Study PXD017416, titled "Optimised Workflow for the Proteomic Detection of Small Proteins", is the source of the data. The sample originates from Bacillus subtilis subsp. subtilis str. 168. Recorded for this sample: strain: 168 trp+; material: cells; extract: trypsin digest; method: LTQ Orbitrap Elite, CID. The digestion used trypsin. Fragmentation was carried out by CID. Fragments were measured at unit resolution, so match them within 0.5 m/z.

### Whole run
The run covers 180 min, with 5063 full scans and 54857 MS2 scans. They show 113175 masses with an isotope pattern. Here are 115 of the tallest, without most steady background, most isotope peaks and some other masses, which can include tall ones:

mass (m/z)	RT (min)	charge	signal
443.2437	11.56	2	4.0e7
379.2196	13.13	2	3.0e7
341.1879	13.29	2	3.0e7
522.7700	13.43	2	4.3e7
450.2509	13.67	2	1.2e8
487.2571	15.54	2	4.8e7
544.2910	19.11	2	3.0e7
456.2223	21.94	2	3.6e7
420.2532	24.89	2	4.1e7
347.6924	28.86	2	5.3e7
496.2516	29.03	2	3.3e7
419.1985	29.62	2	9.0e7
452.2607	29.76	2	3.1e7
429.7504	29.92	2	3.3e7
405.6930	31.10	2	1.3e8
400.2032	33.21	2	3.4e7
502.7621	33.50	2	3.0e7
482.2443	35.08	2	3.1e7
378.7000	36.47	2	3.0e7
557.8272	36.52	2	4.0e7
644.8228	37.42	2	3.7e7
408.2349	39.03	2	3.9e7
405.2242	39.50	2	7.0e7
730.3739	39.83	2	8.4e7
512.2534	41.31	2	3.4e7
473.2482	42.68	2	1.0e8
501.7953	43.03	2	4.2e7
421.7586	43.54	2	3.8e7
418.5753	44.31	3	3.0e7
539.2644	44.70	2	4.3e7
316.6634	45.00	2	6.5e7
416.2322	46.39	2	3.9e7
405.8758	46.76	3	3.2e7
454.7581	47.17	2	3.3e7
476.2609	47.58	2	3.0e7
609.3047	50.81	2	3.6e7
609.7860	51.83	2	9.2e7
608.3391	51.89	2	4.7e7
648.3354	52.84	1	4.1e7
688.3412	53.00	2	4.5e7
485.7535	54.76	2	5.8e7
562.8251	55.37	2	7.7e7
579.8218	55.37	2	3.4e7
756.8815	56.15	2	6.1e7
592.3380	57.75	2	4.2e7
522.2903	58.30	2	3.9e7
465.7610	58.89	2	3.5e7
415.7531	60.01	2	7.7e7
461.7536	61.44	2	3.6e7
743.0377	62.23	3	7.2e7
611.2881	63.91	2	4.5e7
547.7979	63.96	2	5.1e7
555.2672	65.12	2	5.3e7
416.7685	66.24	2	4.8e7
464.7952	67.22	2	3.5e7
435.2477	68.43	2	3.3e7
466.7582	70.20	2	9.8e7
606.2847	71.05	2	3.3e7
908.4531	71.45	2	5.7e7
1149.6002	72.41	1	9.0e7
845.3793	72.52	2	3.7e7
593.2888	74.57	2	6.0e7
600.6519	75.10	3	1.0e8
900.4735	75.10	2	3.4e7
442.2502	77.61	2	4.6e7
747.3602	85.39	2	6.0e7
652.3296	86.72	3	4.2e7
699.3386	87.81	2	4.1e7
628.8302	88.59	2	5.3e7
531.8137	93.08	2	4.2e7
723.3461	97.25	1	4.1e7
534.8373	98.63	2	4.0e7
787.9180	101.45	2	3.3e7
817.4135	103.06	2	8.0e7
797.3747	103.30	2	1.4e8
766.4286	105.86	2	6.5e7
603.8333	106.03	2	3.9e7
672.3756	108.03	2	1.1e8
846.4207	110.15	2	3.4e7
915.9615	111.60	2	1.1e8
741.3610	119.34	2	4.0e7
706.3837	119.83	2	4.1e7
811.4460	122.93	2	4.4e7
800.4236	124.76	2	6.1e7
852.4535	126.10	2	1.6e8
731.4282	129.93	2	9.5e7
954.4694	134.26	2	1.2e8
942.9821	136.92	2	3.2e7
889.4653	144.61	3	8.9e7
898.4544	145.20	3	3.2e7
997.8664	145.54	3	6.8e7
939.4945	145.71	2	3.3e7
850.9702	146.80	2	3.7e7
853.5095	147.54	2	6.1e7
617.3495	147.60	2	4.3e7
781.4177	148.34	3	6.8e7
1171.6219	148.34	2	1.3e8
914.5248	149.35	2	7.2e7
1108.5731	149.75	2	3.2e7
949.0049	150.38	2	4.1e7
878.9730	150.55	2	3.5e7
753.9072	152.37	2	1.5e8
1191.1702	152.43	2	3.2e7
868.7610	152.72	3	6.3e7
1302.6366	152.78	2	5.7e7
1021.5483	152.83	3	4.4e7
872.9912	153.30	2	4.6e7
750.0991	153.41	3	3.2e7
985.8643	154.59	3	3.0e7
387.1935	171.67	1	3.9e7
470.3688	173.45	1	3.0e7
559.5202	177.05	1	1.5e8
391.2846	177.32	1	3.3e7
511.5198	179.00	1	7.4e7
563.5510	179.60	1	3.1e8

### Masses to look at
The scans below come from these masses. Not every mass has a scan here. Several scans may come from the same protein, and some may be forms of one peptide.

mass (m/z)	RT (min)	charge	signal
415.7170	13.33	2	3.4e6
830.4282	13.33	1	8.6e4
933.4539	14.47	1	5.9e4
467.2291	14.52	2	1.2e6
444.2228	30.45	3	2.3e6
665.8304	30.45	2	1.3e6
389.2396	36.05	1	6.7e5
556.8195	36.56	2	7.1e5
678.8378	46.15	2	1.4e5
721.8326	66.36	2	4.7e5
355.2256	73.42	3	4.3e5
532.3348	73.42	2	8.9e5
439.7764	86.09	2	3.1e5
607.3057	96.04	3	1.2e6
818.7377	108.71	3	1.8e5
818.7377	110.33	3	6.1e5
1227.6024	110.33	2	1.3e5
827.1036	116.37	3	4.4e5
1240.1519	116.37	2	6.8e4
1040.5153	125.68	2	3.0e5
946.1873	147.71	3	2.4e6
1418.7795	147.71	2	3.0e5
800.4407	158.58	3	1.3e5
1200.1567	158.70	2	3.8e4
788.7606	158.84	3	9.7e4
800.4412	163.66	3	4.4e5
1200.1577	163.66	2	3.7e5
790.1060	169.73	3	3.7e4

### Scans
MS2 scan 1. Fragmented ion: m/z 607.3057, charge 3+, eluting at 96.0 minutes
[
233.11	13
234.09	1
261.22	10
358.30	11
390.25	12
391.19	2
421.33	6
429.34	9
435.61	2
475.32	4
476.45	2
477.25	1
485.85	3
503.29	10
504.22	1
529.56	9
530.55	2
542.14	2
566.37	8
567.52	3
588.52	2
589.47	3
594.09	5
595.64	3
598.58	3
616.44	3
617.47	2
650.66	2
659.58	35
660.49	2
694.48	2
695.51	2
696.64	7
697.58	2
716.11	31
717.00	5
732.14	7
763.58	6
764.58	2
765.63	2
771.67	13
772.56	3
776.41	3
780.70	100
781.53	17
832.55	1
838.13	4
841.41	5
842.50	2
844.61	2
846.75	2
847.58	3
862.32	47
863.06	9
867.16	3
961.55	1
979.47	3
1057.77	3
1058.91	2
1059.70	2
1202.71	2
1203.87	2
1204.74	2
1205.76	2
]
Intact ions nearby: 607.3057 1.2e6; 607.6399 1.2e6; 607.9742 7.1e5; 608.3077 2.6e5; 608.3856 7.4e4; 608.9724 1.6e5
Matched peaks:
- 233.11: a2
- 261.22: y2 or b2
- 358.30: y3
- 390.25: b3
- 391.19: b3 iso1
- 421.33: y7²⁺
- 429.34: y4
- 475.32: a4
- 485.85: y8²⁺
- 503.29: b4
- 504.22: b4 iso1
- 529.56: y9²⁺
- 566.37: y5
- 567.52: y5 iso1
- 616.44: b5
- 617.47: b5 iso1
- 659.58: y11²⁺
- 694.48: y6
- 696.64: b11²⁺
- 716.11: y12²⁺
- 732.14: b12²⁺
- 763.58: b6
- 764.58: b6 iso1
- 771.67: b13-H2O²⁺ or y13-H2O²⁺
- 780.70: y13²⁺ or b13²⁺
- 841.41: y7
- 842.50: y7 iso1
- 862.32: y14²⁺
- 979.47: b8
- 1204.74: y10
- 1205.76: y10 iso1
Leading candidate: PYEIIFSEFQHAPNK [confident]
Source protein: 2-oxoglutarate dehydrogenase E1 component (odhA, P23129)

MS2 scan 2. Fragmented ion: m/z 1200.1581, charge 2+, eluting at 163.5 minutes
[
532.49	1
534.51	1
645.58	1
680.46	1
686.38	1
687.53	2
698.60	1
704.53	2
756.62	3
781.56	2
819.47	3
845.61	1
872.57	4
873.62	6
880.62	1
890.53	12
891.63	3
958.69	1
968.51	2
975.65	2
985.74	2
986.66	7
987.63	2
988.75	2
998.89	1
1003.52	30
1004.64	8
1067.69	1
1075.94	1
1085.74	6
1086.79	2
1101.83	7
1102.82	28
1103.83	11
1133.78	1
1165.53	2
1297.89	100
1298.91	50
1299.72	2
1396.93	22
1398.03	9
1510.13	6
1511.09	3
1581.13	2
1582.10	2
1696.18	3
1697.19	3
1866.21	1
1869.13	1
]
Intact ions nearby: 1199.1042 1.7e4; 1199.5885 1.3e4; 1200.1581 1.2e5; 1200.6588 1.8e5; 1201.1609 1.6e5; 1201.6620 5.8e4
Matched peaks:
- 532.49: y5
- 645.58: y6
- 819.47: b7
- 872.57: b8-H2O
- 873.62: y8
- 890.53: b8
- 891.63: b8 iso1
- 986.66: b9-NH3
- 987.63: b9-NH3 iso1
- 1003.52: b9
- 1004.64: b9 iso1
- 1085.74: b10-NH3
- 1086.79: b10-NH3 iso1
- 1101.83: y10
- 1102.82: b10
- 1103.83: b10 iso1
- 1297.89: y12
- 1396.93: y13
- 1398.03: y13 iso1
- 1510.13: y14
- 1511.09: y14 iso1
- 1696.18: y16
- 1697.19: y16 iso1
Leading candidate: [Carbamidomethyl]-FSIEGLDALVPVLDDIIAQSVK [possible]; alternatively FSIE[Carbamidomethyl]GLDALVPVLDDIIAQSVK [unlikely]
The site of the modification is ambiguous.
Source protein: 2-oxoglutarate dehydrogenase E1 component (odhA, P23129), if the peptide is right

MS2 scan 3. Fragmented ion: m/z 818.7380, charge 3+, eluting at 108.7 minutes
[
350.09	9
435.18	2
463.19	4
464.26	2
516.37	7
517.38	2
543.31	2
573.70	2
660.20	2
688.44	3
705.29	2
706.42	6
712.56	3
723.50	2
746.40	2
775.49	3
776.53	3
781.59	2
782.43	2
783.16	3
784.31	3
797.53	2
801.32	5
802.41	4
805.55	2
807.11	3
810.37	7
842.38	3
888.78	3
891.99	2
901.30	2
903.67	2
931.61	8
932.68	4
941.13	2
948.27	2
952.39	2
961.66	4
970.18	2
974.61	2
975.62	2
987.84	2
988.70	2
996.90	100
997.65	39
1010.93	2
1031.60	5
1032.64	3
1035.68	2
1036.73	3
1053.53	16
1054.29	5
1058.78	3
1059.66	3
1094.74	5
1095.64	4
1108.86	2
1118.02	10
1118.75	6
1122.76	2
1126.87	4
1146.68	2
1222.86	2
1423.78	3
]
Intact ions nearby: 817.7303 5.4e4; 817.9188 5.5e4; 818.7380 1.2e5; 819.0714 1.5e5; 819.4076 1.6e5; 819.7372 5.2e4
Matched peaks: -
Leading candidate: no peptide assigned

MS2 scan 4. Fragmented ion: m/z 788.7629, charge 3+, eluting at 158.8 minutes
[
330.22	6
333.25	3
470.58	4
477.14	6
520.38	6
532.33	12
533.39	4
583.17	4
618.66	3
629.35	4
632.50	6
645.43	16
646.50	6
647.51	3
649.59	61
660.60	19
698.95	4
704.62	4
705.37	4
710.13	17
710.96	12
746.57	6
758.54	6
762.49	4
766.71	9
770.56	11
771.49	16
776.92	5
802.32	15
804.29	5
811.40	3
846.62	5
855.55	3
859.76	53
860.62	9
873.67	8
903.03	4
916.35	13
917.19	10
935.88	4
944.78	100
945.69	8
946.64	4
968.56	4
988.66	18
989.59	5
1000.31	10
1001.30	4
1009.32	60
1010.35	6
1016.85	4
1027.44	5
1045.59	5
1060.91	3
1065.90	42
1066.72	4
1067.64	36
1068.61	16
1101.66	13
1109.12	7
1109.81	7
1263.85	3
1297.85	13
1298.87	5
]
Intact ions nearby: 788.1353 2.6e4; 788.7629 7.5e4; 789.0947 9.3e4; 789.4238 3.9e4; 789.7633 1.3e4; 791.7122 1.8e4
Matched peaks: -
Leading candidate: no confident match

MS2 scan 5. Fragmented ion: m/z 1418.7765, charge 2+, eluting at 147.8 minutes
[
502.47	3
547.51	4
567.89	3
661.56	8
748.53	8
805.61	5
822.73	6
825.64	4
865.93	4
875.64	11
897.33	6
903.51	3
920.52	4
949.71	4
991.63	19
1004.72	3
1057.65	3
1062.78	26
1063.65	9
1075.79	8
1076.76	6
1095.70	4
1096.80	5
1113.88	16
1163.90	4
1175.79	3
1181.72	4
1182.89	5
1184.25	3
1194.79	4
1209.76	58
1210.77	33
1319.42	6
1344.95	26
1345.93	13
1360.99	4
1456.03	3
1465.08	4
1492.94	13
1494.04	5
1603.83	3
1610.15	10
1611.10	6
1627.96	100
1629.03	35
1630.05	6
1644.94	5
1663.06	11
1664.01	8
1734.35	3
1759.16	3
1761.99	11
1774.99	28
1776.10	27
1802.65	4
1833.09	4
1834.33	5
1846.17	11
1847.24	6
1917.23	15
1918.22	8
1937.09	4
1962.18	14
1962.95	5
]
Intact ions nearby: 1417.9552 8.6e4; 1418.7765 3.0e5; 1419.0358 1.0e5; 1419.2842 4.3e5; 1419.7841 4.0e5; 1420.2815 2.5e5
Matched peaks:
- 547.51: y5
- 661.56: y6
- 748.53: b7
- 805.61: b8
- 875.64: y8
- 920.52: b9
- 991.63: b10
- 1004.72: y9
- 1057.65: y10-H2O
- 1062.78: b11
- 1063.65: b11 iso1
- 1075.79: y10
- 1076.76: y10 iso1
- 1113.88: y22²⁺
- 1181.72: a12
- 1209.76: b12
- 1210.77: b12 iso1
- 1344.95: y13
- 1345.93: y13 iso1
- 1456.03: y14-H2O
- 1492.94: b15
- 1494.04: b15 iso1
- 1627.96: y16
- 1629.03: y16 iso1
- 1644.94: b17-H2O
- 1663.06: b17
- 1664.01: b17 iso1
- 1761.99: b18
- 1774.99: y17
- 1776.10: y17 iso1
- 1833.09: b19
- 1846.17: y18
- 1847.24: y18 iso1
- 1917.23: y19
- 1918.22: y19 iso1
- 1962.18: b20
Leading candidate: SLAILIHGDAAFPGEGIVAETLNLSSLK [confident]
Source protein: 2-oxoglutarate dehydrogenase E1 component (odhA, P23129)

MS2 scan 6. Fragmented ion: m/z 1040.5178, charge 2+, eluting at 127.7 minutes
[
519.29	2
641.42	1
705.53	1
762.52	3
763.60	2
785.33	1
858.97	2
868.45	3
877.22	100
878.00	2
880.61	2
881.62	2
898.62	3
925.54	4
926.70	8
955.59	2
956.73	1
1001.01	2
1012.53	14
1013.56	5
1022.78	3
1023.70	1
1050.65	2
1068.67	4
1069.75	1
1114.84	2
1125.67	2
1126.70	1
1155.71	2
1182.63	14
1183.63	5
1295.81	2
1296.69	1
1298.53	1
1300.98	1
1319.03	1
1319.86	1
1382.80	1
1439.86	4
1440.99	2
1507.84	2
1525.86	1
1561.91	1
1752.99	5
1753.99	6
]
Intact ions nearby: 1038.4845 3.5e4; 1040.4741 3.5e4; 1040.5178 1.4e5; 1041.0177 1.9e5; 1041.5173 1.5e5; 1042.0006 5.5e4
Matched peaks:
- 519.29: y5
- 641.42: b6
- 762.52: y7
- 763.60: y7 iso1
- 877.22: y17²⁺
- 898.62: b9
- 925.54: y8
- 926.70: y18²⁺
- 955.59: b10
- 956.73: b10 iso1
- 1012.53: y9
- 1013.56: y9 iso1
- 1050.65: b11-H2O
- 1068.67: b11
- 1069.75: b11 iso1
- 1125.67: y10
- 1126.70: y10 iso1
- 1155.71: b12
- 1182.63: y11
- 1183.63: y11 iso1
- 1295.81: y12
- 1296.69: y12 iso1
- 1439.86: y14
- 1440.99: y14 iso1
- 1752.99: y17
- 1753.99: y17 iso1
Leading candidate: DLVPSEGSIGISYGWTGDVK [confident]
Source protein: 2-oxoglutarate dehydrogenase E1 component (odhA, P23129)

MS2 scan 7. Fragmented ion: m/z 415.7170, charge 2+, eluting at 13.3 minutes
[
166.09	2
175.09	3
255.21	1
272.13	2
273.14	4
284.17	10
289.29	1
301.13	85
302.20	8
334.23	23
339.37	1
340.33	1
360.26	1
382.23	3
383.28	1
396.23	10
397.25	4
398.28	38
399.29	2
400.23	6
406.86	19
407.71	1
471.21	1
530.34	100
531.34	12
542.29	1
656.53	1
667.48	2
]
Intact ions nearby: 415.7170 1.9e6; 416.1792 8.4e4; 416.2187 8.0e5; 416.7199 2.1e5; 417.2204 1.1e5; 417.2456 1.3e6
Matched peaks:
- 175.09: y1
- 273.14: a2
- 284.17: b2-NH3
- 301.13: b2
- 334.23: y6²⁺
- 396.23: b3-H2O
- 400.23: y4-NH3
- 406.86: precursor-H2O²⁺
- 530.34: y5
- 531.34: y5 iso1
Leading candidate: YHLGANR [confident]
Source protein: 2-oxoglutarate dehydrogenase E1 component (odhA, P23129)

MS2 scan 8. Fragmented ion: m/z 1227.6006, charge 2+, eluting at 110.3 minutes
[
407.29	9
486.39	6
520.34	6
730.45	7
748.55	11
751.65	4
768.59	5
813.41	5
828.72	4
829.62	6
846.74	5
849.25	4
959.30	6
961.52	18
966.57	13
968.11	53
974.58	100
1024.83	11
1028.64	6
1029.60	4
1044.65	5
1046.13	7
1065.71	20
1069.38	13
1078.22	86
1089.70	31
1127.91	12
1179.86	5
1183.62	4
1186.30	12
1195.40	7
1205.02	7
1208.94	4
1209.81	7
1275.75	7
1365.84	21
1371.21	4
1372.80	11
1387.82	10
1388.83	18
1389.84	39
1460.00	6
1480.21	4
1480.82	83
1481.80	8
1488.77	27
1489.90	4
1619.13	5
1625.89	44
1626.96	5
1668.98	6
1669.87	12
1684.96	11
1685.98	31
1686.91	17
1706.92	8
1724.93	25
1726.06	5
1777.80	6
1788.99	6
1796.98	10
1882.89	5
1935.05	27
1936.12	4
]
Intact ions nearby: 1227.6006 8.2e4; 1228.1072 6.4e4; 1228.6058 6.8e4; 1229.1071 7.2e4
Matched peaks:
- 407.29: b3
- 520.34: b4
- 730.45: b6
- 748.55: y7
- 813.41: y15²⁺
- 829.62: b7
- 966.57: b8
- 968.11: y18²⁺
- 974.58: y9
- 1024.83: y19²⁺
- 1065.71: b9
- 1089.70: y10
- 1179.86: b10
- 1275.75: y12
- 1365.84: b12
- 1372.80: y13-NH3
- 1389.84: y13
- 1480.82: b13
- 1481.80: b13 iso1
- 1488.77: y14
- 1489.90: y14 iso1
- 1625.89: y15
- 1626.96: y15 iso1
- 1706.92: b15
- 1724.93: y16
- 1726.06: y16 iso1
- 1935.05: y18
- 1936.12: y18 iso1
Leading candidate: [Carbamidomethyl]-GYEIPIVHVNADDPEAC[Carbamidomethyl]LSAVK [likely]; alternatively GYE[Carbamidomethyl]IPIVHVNADDPEAC[Carbamidomethyl]LSAVK [unlikely]
The site of the modification is ambiguous.
Source protein: 2-oxoglutarate dehydrogenase E1 component (odhA, P23129), if the peptide is right

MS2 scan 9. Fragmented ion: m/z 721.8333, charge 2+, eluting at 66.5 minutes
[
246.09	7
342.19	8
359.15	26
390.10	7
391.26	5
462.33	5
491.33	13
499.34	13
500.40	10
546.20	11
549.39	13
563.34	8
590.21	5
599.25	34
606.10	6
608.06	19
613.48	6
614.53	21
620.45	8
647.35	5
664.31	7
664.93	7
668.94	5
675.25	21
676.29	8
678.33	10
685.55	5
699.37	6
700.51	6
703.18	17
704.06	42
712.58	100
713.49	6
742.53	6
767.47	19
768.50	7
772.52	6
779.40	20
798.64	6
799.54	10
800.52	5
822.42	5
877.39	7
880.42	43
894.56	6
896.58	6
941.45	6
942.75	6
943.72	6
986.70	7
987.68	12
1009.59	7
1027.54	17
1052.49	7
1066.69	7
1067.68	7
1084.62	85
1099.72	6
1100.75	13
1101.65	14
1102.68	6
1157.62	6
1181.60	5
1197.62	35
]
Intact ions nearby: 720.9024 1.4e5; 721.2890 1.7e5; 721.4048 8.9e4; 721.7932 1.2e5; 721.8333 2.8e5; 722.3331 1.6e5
Matched peaks:
- 246.09: b2
- 342.19: b3-NH3
- 359.15: b3
- 391.26: y3
- 462.33: y4
- 546.20: b5-NH3
- 549.39: y5
- 563.34: b5
- 599.25: y11²⁺
- 647.35: b6-NH3
- 664.31: b6
- 664.93: y12²⁺
- 678.33: y6
- 712.58: precursor-H2O²⁺
- 779.40: y7
- 877.39: b8-NH3
- 880.42: y8
- 894.56: b8
- 1009.59: y9-H2O
- 1027.54: y9
- 1052.49: b10
- 1084.62: y10
- 1181.60: b11
- 1197.62: y11
Leading candidate: NMIGFTTESAESR [confident]
Source protein: 2-oxoglutarate dehydrogenase E1 component (odhA, P23129)

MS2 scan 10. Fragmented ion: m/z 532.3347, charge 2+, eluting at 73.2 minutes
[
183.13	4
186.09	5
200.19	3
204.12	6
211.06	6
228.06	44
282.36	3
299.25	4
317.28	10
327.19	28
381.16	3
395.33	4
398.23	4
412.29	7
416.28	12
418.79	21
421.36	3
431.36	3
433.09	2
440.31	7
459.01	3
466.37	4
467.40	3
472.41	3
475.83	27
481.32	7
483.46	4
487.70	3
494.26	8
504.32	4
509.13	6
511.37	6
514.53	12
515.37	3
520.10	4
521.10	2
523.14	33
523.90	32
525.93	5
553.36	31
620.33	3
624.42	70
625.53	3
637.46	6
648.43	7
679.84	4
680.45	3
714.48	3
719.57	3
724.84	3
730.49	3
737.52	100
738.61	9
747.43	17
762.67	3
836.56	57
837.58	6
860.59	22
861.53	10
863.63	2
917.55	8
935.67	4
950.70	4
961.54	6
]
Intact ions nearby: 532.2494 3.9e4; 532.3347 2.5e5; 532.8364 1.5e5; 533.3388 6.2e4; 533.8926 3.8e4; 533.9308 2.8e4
Matched peaks:
- 186.09: y2-H2O
- 200.19: a2
- 204.12: y2
- 211.06: b2-NH3
- 228.06: b2
- 317.28: y3
- 327.19: b3
- 412.29: a4
- 416.28: y4
- 418.79: y8²⁺
- 440.31: b4
- 475.83: y9²⁺
- 494.26: b5-NH3
- 511.37: b5
- 523.14: precursor-H2O²⁺
- 553.36: y5
- 624.42: y6
- 625.53: y6 iso1
- 648.43: b6
- 730.49: b7-NH3
- 737.52: y7
- 738.61: y7 iso1
- 747.43: b7
- 836.56: y8
- 837.58: y8 iso1
- 860.59: b8
- 861.53: b8 iso1
- 917.55: b9
Leading candidate: LNVLAHVLGK [confident]
Source protein: 2-oxoglutarate dehydrogenase E1 component (odhA, P23129)

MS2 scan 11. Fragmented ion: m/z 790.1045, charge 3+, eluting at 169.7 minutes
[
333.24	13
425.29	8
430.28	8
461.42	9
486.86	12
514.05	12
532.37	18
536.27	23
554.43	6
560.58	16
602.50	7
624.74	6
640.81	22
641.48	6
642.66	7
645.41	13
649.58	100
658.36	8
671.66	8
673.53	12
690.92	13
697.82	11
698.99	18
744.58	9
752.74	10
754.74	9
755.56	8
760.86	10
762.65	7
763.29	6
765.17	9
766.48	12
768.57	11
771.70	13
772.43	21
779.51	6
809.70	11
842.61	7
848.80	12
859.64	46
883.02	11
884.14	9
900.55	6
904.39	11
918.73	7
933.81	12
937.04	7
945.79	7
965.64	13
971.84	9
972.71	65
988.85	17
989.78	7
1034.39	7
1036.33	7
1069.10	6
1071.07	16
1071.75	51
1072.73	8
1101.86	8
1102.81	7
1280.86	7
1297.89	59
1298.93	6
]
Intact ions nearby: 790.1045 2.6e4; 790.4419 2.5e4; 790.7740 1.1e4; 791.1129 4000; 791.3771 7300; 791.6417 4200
Matched peaks:
- 333.24: y3
- 461.42: y4
- 532.37: y5
- 560.58: b5
- 645.41: y6
- 649.58: y12²⁺
- 673.53: b6
- 698.99: y13²⁺
- 848.80: y16²⁺
- 859.64: b8
- 933.81: y18²⁺
- 945.79: b18-H2O²⁺
- 972.71: b9
- 988.85: y9
- 989.78: y9 iso1
- 1071.75: b10
- 1072.73: b10 iso1
- 1101.86: y10
- 1280.86: y12-NH3
- 1297.89: y12
- 1298.93: y12 iso1
Leading candidate: [Delta:H(2)C(2)]-FSIEGLDALVPVLDDIIAQSVK [probable]
Source protein: 2-oxoglutarate dehydrogenase E1 component (odhA, P23129)

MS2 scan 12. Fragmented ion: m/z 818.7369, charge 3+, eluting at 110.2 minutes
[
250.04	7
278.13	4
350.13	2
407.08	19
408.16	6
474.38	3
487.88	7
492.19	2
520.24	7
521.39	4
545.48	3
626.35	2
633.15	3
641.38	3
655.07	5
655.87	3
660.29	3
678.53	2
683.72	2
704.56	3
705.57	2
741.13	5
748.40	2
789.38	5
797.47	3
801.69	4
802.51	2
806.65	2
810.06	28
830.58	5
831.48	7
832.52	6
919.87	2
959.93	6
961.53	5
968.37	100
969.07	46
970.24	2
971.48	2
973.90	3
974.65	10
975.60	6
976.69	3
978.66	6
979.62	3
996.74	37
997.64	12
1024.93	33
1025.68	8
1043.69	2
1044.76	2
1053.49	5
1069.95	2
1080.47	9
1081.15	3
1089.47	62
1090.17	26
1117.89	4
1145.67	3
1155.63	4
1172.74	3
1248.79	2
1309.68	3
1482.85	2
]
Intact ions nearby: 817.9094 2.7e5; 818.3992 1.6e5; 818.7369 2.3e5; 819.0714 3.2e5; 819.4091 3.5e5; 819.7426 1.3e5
Matched peaks:
- 250.04: a2
- 278.13: b2
- 407.08: b3
- 408.16: b3 iso1
- 487.88: y9²⁺
- 520.24: b4
- 660.29: y6-NH3
- 741.13: b13²⁺
- 748.40: y7
- 789.38: b14²⁺
- 968.37: y18²⁺
- 969.07: b17²⁺
- 974.65: y9
- 975.60: y9 iso1
- 1024.93: y19²⁺
- 1080.47: y20-NH3²⁺ or y20-H2O²⁺
- 1089.47: y10
Leading candidate: [Carbamidomethyl]-GYEIPIVHVNADDPEAC[Carbamidomethyl]LSAVK [likely]
Source protein: 2-oxoglutarate dehydrogenase E1 component (odhA, P23129), if the peptide is right

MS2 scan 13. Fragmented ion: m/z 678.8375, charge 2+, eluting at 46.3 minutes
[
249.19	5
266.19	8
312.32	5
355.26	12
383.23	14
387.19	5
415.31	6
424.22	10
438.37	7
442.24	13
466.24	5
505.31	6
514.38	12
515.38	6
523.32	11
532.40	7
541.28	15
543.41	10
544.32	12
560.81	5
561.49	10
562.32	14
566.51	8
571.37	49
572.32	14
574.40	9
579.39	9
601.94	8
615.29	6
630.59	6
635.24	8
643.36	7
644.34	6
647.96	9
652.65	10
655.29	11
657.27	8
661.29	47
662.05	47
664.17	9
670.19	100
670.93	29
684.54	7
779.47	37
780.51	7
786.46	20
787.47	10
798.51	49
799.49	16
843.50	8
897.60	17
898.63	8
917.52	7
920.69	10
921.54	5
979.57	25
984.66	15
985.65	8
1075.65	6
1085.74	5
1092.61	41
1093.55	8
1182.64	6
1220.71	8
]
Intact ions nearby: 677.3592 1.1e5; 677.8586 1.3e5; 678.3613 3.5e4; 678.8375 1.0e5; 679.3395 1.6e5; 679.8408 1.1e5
Matched peaks:
- 312.32: y2
- 355.26: b4-H2O
- 383.23: y3
- 442.24: b5-H2O
- 514.38: y4
- 541.28: b6-H2O
- 543.41: y10²⁺
- 571.37: y5
- 572.32: y5 iso1
- 670.19: precursor-H2O²⁺
- 684.54: y6
- 786.46: b8
- 787.47: b8 iso1
- 798.51: y7
- 799.49: y7 iso1
- 843.50: b9
- 897.60: y8
- 898.63: y8 iso1
- 984.66: y9
- 985.65: y9 iso1
- 1085.74: y10
- 1182.64: b12
Leading candidate: [Delta:H(2)C(2)]-SGTTSVNIGMAHR [possible]
Source protein: 2-oxoglutarate dehydrogenase E1 component (odhA, P23129), if the peptide is right

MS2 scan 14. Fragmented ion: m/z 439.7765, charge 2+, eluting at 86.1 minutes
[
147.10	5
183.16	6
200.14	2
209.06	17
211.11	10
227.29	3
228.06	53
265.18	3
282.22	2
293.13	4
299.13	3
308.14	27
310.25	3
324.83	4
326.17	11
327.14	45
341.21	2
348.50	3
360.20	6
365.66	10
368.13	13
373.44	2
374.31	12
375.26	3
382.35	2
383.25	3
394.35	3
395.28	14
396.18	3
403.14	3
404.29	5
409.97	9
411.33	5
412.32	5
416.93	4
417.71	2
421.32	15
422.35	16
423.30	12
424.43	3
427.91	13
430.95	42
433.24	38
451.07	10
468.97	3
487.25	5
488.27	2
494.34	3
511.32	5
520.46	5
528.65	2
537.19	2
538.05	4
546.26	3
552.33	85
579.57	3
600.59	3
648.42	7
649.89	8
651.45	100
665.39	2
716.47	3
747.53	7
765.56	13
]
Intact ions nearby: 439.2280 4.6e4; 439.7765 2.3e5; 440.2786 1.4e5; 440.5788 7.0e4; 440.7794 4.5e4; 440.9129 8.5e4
Against scan 10, the neutral mass is about 185.12 Da lighter. The peaks in common include that scan's b2, b3, b5 and b6. Moved by the same mass, divided by the ion's charge: that scan's y5 to 368.13 (y3 here), y7 to 552.33 (y5 here), y8 to 651.45 (y6 here), y8²⁺ to 326.17 (y6²⁺ here).
Matched peaks:
- 200.14: a2
- 211.11: b2-NH3
- 228.06: b2
- 299.13: a3
- 310.25: b3-NH3
- 326.17: y6²⁺
- 327.14: b3
- 368.13: y3
- 422.35: b4-H2O
- 430.95: precursor-H2O²⁺
- 494.34: b5-NH3
- 511.32: b5
- 552.33: y5
- 648.42: b6
- 651.45: y6
- 765.56: y7
Leading candidate: LNVLAHVL [confident]
Source protein: 2-oxoglutarate dehydrogenase E1 component (odhA, P23129)

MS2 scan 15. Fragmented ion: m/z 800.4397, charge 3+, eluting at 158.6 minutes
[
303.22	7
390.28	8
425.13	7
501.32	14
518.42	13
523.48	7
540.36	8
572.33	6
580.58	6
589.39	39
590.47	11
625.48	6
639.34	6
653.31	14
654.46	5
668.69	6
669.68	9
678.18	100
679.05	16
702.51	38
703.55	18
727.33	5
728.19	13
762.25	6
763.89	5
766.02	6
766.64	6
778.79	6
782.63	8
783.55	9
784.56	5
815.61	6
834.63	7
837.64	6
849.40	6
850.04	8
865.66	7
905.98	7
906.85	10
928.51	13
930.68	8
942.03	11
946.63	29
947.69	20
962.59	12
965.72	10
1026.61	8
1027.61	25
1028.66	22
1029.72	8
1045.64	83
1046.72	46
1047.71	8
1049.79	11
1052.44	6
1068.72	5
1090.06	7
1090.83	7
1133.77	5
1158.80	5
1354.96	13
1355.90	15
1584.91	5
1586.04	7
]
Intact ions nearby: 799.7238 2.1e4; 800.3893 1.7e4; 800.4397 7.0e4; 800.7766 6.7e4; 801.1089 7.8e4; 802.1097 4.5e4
Matched peaks: -
Leading candidate: unassigned

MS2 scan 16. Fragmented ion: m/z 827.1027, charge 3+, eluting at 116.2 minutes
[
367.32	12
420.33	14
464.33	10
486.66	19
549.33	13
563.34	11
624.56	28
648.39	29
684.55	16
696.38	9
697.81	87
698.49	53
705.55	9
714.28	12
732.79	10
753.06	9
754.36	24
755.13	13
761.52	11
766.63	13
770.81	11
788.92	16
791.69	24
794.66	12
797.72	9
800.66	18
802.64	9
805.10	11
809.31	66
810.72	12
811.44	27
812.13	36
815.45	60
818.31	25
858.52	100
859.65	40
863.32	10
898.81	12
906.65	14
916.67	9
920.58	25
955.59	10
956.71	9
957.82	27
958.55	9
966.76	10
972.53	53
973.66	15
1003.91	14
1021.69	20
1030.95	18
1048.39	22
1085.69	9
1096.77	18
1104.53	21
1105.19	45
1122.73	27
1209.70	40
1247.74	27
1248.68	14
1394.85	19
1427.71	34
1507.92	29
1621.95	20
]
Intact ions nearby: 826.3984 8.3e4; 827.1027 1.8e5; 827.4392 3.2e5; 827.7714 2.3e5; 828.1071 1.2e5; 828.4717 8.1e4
Matched peaks:
- 367.32: b3-H2O
- 420.33: y4
- 549.33: y5
- 624.56: b11²⁺
- 648.39: y6
- 684.55: b6
- 697.81: b12²⁺
- 754.36: b13²⁺
- 761.52: y7
- 802.64: b14-H2O²⁺
- 811.44: b14²⁺
- 858.52: y8
- 859.65: y8 iso1
- 898.81: y16²⁺
- 916.67: b16²⁺
- 955.59: y17²⁺ or y9-NH3
- 972.53: y9
- 973.66: y9 iso1
- 1021.69: b18-H2O²⁺
- 1048.39: y19²⁺
- 1085.69: y10
- 1104.53: y20²⁺
- 1247.74: b11
- 1248.68: b11 iso1
- 1394.85: b12
- 1507.92: b13
- 1621.95: b14
Leading candidate: [Carbamidomethyl]-ITLANNPSHLEFINPIVEGSTR [possible]
Source protein: 2-oxoglutarate dehydrogenase E1 component (odhA, P23129), if the peptide is right

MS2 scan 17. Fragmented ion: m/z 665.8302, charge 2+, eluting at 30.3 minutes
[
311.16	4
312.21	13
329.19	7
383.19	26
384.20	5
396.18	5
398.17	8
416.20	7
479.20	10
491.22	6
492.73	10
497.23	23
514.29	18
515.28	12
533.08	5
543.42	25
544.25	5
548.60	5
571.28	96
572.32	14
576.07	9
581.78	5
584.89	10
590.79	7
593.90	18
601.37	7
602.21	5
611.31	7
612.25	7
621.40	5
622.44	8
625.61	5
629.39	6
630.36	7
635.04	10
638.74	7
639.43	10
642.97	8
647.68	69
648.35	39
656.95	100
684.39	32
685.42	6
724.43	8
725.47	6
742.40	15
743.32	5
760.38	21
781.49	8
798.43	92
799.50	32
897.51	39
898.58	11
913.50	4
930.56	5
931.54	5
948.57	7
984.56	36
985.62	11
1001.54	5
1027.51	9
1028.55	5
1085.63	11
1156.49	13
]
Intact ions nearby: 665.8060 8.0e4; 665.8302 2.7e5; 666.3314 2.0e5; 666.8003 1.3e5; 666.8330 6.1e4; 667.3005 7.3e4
Matched peaks:
- 312.21: y2
- 329.19: b4-H2O
- 383.19: y3
- 384.20: y3 iso1
- 416.20: b5-H2O
- 492.73: y9²⁺
- 497.23: y4-NH3
- 514.29: y4
- 543.42: y10²⁺
- 571.28: y5
- 572.32: y5 iso1
- 584.89: y11-H2O²⁺
- 593.90: y11²⁺
- 622.44: y12²⁺
- 629.39: b7-H2O
- 630.36: b7-NH3
- 656.95: precursor-H2O²⁺
- 684.39: y6
- 685.42: y6 iso1
- 742.40: b8-H2O
- 760.38: b8
- 781.49: y7-NH3
- 798.43: y7
- 799.50: y7 iso1
- 897.51: y8
- 898.58: y8 iso1
- 930.56: b10-H2O
- 948.57: b10
- 984.56: y9
- 985.62: y9 iso1
- 1001.54: b11-H2O
- 1085.63: y10
- 1156.49: b12
Leading candidate: SGTTSVNIGMAHR [confident]
Source protein: 2-oxoglutarate dehydrogenase E1 component (odhA, P23129)

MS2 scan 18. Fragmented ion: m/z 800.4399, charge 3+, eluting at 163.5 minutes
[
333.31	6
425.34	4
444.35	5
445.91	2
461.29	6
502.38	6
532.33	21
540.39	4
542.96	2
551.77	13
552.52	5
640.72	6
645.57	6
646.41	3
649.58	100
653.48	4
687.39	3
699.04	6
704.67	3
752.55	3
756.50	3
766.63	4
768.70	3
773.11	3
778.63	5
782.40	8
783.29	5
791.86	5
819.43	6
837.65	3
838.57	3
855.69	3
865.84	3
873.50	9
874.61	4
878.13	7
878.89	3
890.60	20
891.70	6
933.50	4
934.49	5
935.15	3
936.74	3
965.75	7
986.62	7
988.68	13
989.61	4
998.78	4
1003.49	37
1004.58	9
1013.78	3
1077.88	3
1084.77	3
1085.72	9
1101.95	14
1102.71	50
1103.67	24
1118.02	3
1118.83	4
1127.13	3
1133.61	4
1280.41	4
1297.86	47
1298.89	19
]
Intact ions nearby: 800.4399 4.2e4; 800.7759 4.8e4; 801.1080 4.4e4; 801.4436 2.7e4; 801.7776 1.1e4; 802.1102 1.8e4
Relative to scan 11, this peptide measures about 31.01 Da heavier. The peaks in common include that scan's y4, y5, y6, y9, y10, y12, y12²⁺ and y13²⁺. Shifted by that mass: scan 11's b6 to 704.67, b8 to 890.60, b9 to 1003.49, b10 to 1102.71.
Matched peaks:
- 333.31: y3
- 444.35: y4-NH3
- 461.29: y4
- 532.33: y5
- 551.77: y10²⁺ or b10²⁺
- 645.57: y6
- 646.41: y6 iso1
- 649.58: y12²⁺
- 699.04: y13²⁺
- 704.67: b6
- 782.40: y15-H2O²⁺ or y15-NH3²⁺
- 819.43: b7
- 855.69: y8-H2O
- 873.50: y8
- 874.61: y8 iso1
- 878.13: b16²⁺
- 890.60: b8
- 891.70: b8 iso1
- 988.68: y9
- 989.61: y9 iso1
- 1003.49: b9
- 1004.58: b9 iso1
- 1077.88: b20²⁺
- 1085.72: b10-NH3
- 1101.95: y10
- 1102.71: b10
- 1103.67: b10 iso1
- 1297.86: y12
Leading candidate: [Carbamidomethyl]-FSIEGLDALVPVLDDIIAQSVK [likely]
Source protein: 2-oxoglutarate dehydrogenase E1 component (odhA, P23129), if the peptide is right

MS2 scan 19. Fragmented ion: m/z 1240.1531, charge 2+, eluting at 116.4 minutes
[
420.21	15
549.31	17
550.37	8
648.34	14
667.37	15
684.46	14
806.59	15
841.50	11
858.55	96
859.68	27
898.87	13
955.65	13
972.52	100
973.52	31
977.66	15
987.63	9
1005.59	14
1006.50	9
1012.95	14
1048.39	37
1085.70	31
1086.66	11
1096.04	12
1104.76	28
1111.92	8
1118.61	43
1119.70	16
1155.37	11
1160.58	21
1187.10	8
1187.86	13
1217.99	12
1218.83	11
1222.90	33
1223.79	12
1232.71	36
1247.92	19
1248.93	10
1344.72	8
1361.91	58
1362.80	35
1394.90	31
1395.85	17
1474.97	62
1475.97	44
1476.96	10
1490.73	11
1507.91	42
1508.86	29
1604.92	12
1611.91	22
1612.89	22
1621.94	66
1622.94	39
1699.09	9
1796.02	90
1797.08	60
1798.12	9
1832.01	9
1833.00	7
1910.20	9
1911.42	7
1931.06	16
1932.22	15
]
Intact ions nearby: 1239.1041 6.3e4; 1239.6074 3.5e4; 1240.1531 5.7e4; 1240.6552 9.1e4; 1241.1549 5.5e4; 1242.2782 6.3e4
Matched peaks:
- 420.21: y4
- 549.31: y5
- 550.37: y5 iso1
- 648.34: y6
- 667.37: b6-NH3
- 684.46: b6
- 806.59: y14²⁺
- 841.50: y8-NH3
- 858.55: y8
- 859.68: y8 iso1
- 898.87: y16²⁺
- 955.65: y17²⁺ or y9-NH3
- 972.52: y9
- 973.52: y9 iso1
- 977.66: a9
- 987.63: b9-H2O
- 1005.59: b9
- 1006.50: b9 iso1
- 1012.95: y18²⁺
- 1048.39: y19²⁺
- 1085.70: y10
- 1086.66: y10 iso1
- 1104.76: y20²⁺
- 1118.61: b10
- 1119.70: b10 iso1
- 1155.37: y21²⁺
- 1232.71: y11
- 1344.72: y12-NH3
- 1361.91: y12
- 1362.80: y12 iso1
- 1394.90: b12
- 1395.85: b12 iso1
- 1474.97: y13
- 1475.97: y13 iso1
- 1507.91: b13
- 1508.86: b13 iso1
- 1604.92: b14-NH3
- 1611.91: y14
- 1612.89: y14 iso1
- 1621.94: b14
- 1622.94: b14 iso1
- 1699.09: y15
- 1796.02: y16
- 1797.08: y16 iso1
- 1832.01: b16
- 1833.00: b16 iso1
- 1910.20: y17
- 1931.06: b17
- 1932.22: b17 iso1
Leading candidate: [Carbamidomethyl]-ITLANNPSHLEFINPIVEGSTR [likely]
Source protein: 2-oxoglutarate dehydrogenase E1 component (odhA, P23129), if the peptide is right

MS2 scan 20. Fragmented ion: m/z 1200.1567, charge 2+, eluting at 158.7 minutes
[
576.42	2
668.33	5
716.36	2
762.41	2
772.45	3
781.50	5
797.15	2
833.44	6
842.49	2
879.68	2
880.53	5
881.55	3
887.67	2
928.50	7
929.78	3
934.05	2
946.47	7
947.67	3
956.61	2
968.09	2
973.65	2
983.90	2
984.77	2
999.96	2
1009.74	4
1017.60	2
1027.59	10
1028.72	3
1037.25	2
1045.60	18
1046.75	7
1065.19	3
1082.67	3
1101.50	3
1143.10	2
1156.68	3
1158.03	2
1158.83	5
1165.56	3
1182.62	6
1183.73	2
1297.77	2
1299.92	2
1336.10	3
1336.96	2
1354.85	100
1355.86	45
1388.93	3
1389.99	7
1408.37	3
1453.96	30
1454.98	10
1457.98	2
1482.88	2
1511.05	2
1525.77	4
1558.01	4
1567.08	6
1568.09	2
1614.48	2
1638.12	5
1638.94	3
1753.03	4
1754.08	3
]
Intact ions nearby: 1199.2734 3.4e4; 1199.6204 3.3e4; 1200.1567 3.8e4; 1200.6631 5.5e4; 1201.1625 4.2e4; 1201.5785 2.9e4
Matched peaks: -
Leading candidate: unassigned

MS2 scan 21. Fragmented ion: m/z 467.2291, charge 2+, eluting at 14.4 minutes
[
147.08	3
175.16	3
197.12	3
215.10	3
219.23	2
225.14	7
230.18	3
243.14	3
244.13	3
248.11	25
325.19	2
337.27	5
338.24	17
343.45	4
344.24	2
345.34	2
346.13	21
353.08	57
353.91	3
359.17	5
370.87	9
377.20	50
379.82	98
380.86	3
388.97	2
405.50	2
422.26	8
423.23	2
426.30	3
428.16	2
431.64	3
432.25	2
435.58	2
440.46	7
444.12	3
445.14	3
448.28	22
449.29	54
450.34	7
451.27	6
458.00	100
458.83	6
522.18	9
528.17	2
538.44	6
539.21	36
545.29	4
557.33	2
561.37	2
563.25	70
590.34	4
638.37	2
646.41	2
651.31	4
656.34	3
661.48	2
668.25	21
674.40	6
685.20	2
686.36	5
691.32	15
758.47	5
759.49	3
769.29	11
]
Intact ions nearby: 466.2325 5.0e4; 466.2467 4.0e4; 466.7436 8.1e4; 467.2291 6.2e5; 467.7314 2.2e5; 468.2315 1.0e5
Matched peaks:
- 147.08: y1
- 215.10: a2
- 225.14: b2-H2O
- 230.18: y2-H2O
- 243.14: b2
- 248.11: y2
- 346.13: y6²⁺
- 353.08: b3-H2O
- 353.91: b3-H2O iso1
- 359.17: y3-H2O
- 377.20: y3
- 448.28: y4
- 458.00: precursor-H2O²⁺
- 539.21: b5-H2O
- 545.29: y5-H2O
- 563.25: y5
- 668.25: b6-H2O
- 686.36: b6
- 691.32: y6
- 769.29: b7-H2O
Leading candidate: ELQDAETK [confident]
Source protein: 2-oxoglutarate dehydrogenase E1 component (odhA, P23129)

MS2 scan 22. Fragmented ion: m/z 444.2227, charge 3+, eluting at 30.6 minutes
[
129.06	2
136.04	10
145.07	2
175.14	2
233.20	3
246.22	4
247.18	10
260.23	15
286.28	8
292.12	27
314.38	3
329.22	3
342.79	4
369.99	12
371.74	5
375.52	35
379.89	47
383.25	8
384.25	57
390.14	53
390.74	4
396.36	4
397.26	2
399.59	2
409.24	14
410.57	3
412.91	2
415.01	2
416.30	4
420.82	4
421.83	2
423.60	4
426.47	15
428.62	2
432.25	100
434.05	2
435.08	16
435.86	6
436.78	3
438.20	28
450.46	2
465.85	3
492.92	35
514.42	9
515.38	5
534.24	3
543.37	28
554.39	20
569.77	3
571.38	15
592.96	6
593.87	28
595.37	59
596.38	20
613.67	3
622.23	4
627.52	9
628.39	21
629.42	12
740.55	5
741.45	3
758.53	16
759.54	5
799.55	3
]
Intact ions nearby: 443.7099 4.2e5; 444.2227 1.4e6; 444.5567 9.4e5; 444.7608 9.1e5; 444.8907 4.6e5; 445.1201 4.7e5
The same neutral mass as scan 17, in a different charge state and at about the same time. Shared peaks include that scan's y3, y4, y5, y9²⁺, y10²⁺ and y11²⁺.
Matched peaks:
- 145.07: b2
- 175.14: y1
- 246.22: b3
- 286.28: y5²⁺
- 342.79: y6²⁺
- 383.25: y3
- 409.24: b9²⁺
- 434.05: b5
- 438.20: precursor-H2O³⁺
- 492.92: y9²⁺
- 514.42: y4
- 543.37: y10²⁺
- 571.38: y5
- 593.87: y11²⁺
Leading candidate: SGTTSVNIGMAHR [confident]
Source protein: 2-oxoglutarate dehydrogenase E1 component (odhA, P23129)

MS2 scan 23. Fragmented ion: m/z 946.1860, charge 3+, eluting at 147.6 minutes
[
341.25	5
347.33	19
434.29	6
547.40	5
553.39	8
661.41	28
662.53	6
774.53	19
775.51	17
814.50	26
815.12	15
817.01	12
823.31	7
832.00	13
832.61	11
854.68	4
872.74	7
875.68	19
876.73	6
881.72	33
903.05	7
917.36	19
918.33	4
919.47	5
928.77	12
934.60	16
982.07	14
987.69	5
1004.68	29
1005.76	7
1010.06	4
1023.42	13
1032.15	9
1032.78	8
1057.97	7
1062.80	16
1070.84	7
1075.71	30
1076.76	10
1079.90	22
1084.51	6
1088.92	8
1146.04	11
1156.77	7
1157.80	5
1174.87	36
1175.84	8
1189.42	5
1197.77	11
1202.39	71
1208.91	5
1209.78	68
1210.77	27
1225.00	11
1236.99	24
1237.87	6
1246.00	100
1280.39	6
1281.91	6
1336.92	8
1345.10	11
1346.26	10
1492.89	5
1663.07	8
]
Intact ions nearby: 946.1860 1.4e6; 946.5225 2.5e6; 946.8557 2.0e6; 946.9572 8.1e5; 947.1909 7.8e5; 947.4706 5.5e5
The same neutral mass as scan 5, at another charge and at about the same time. The peaks in common include scan 5's b12, b15, b17, y5, y6, y8, y9 and y10.
Matched peaks:
- 347.33: y3
- 434.29: y4
- 547.40: y5
- 661.41: y6
- 662.53: y6 iso1
- 774.53: y7
- 814.50: y16²⁺
- 832.00: b17²⁺
- 872.74: b18-H2O²⁺
- 875.68: y8
- 876.73: y8 iso1
- 881.72: b18²⁺
- 917.36: b19²⁺ or y27³⁺
- 987.69: y9-NH3
- 1004.68: y9
- 1005.76: y9 iso1
- 1023.42: b21-H2O²⁺
- 1032.15: b21²⁺
- 1062.80: b11
- 1075.71: y10
- 1076.76: y10 iso1
- 1079.90: b22-H2O²⁺
- 1088.92: b22²⁺
- 1146.04: b23²⁺
- 1156.77: y11-H2O
- 1174.87: y11
- 1175.84: y11 iso1
- 1202.39: b24²⁺
- 1209.78: b12
- 1210.77: b12 iso1
- 1236.99: b25-H2O²⁺
- 1246.00: b25²⁺
- 1280.39: b26-H2O²⁺
- 1336.92: b27-H2O²⁺
- 1492.89: b15
- 1663.07: b17
Leading candidate: SLAILIHGDAAFPGEGIVAETLNLSSLK [probable]
Source protein: 2-oxoglutarate dehydrogenase E1 component (odhA, P23129)

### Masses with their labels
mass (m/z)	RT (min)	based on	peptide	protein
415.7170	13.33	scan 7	YHLGANR	odhA
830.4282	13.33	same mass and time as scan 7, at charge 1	YHLGANR	odhA
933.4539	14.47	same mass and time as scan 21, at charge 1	ELQDAETK	odhA
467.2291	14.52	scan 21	ELQDAETK	odhA
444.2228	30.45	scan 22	SGTTSVNIGMAHR	odhA
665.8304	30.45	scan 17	SGTTSVNIGMAHR	odhA
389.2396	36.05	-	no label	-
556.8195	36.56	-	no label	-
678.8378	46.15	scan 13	[Delta:H(2)C(2)]-SGTTSVNIGMAHR (uncertain)	odhA, if the peptide is right
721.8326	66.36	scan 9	NMIGFTTESAESR	odhA
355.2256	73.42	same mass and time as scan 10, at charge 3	LNVLAHVLGK	odhA
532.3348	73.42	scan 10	LNVLAHVLGK	odhA
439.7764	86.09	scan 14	LNVLAHVL	odhA
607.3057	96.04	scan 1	PYEIIFSEFQHAPNK	odhA
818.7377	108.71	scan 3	no label	-
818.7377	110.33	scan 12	[Carbamidomethyl]-GYEIPIVHVNADDPEAC[Carbamidomethyl]LSAVK (uncertain)	odhA, if the peptide is right
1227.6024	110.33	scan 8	[Carbamidomethyl]-GYEIPIVHVNADDPEAC[Carbamidomethyl]LSAVK (uncertain)	odhA, if the peptide is right
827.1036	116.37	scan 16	[Carbamidomethyl]-ITLANNPSHLEFINPIVEGSTR (uncertain)	odhA, if the peptide is right
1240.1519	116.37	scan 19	[Carbamidomethyl]-ITLANNPSHLEFINPIVEGSTR (uncertain)	odhA, if the peptide is right
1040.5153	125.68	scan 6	DLVPSEGSIGISYGWTGDVK	odhA
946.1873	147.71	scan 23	SLAILIHGDAAFPGEGIVAETLNLSSLK	odhA
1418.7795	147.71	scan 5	SLAILIHGDAAFPGEGIVAETLNLSSLK	odhA
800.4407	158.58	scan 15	no label	-
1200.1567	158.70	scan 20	no label	-
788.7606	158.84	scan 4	no label	-
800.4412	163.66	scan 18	[Carbamidomethyl]-FSIEGLDALVPVLDDIIAQSVK (uncertain)	odhA, if the peptide is right
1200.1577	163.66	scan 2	[Carbamidomethyl]-FSIEGLDALVPVLDDIIAQSVK (uncertain)	odhA, if the peptide is right
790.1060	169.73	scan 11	[Delta:H(2)C(2)]-FSIEGLDALVPVLDDIIAQSVK	odhA

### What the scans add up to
- Scans 1, 5, 6, 7, 9, 10, 11, 14, 17, 21, 22 and 23: 10 peptides of 2-oxoglutarate dehydrogenase E1 component (odhA, P23129). These scans cover residues 215-249, 252-311, 355-382 and 396-408 of its 944 residues. Scans 2, 8, 12, 13, 16, 18 and 19 may belong here too.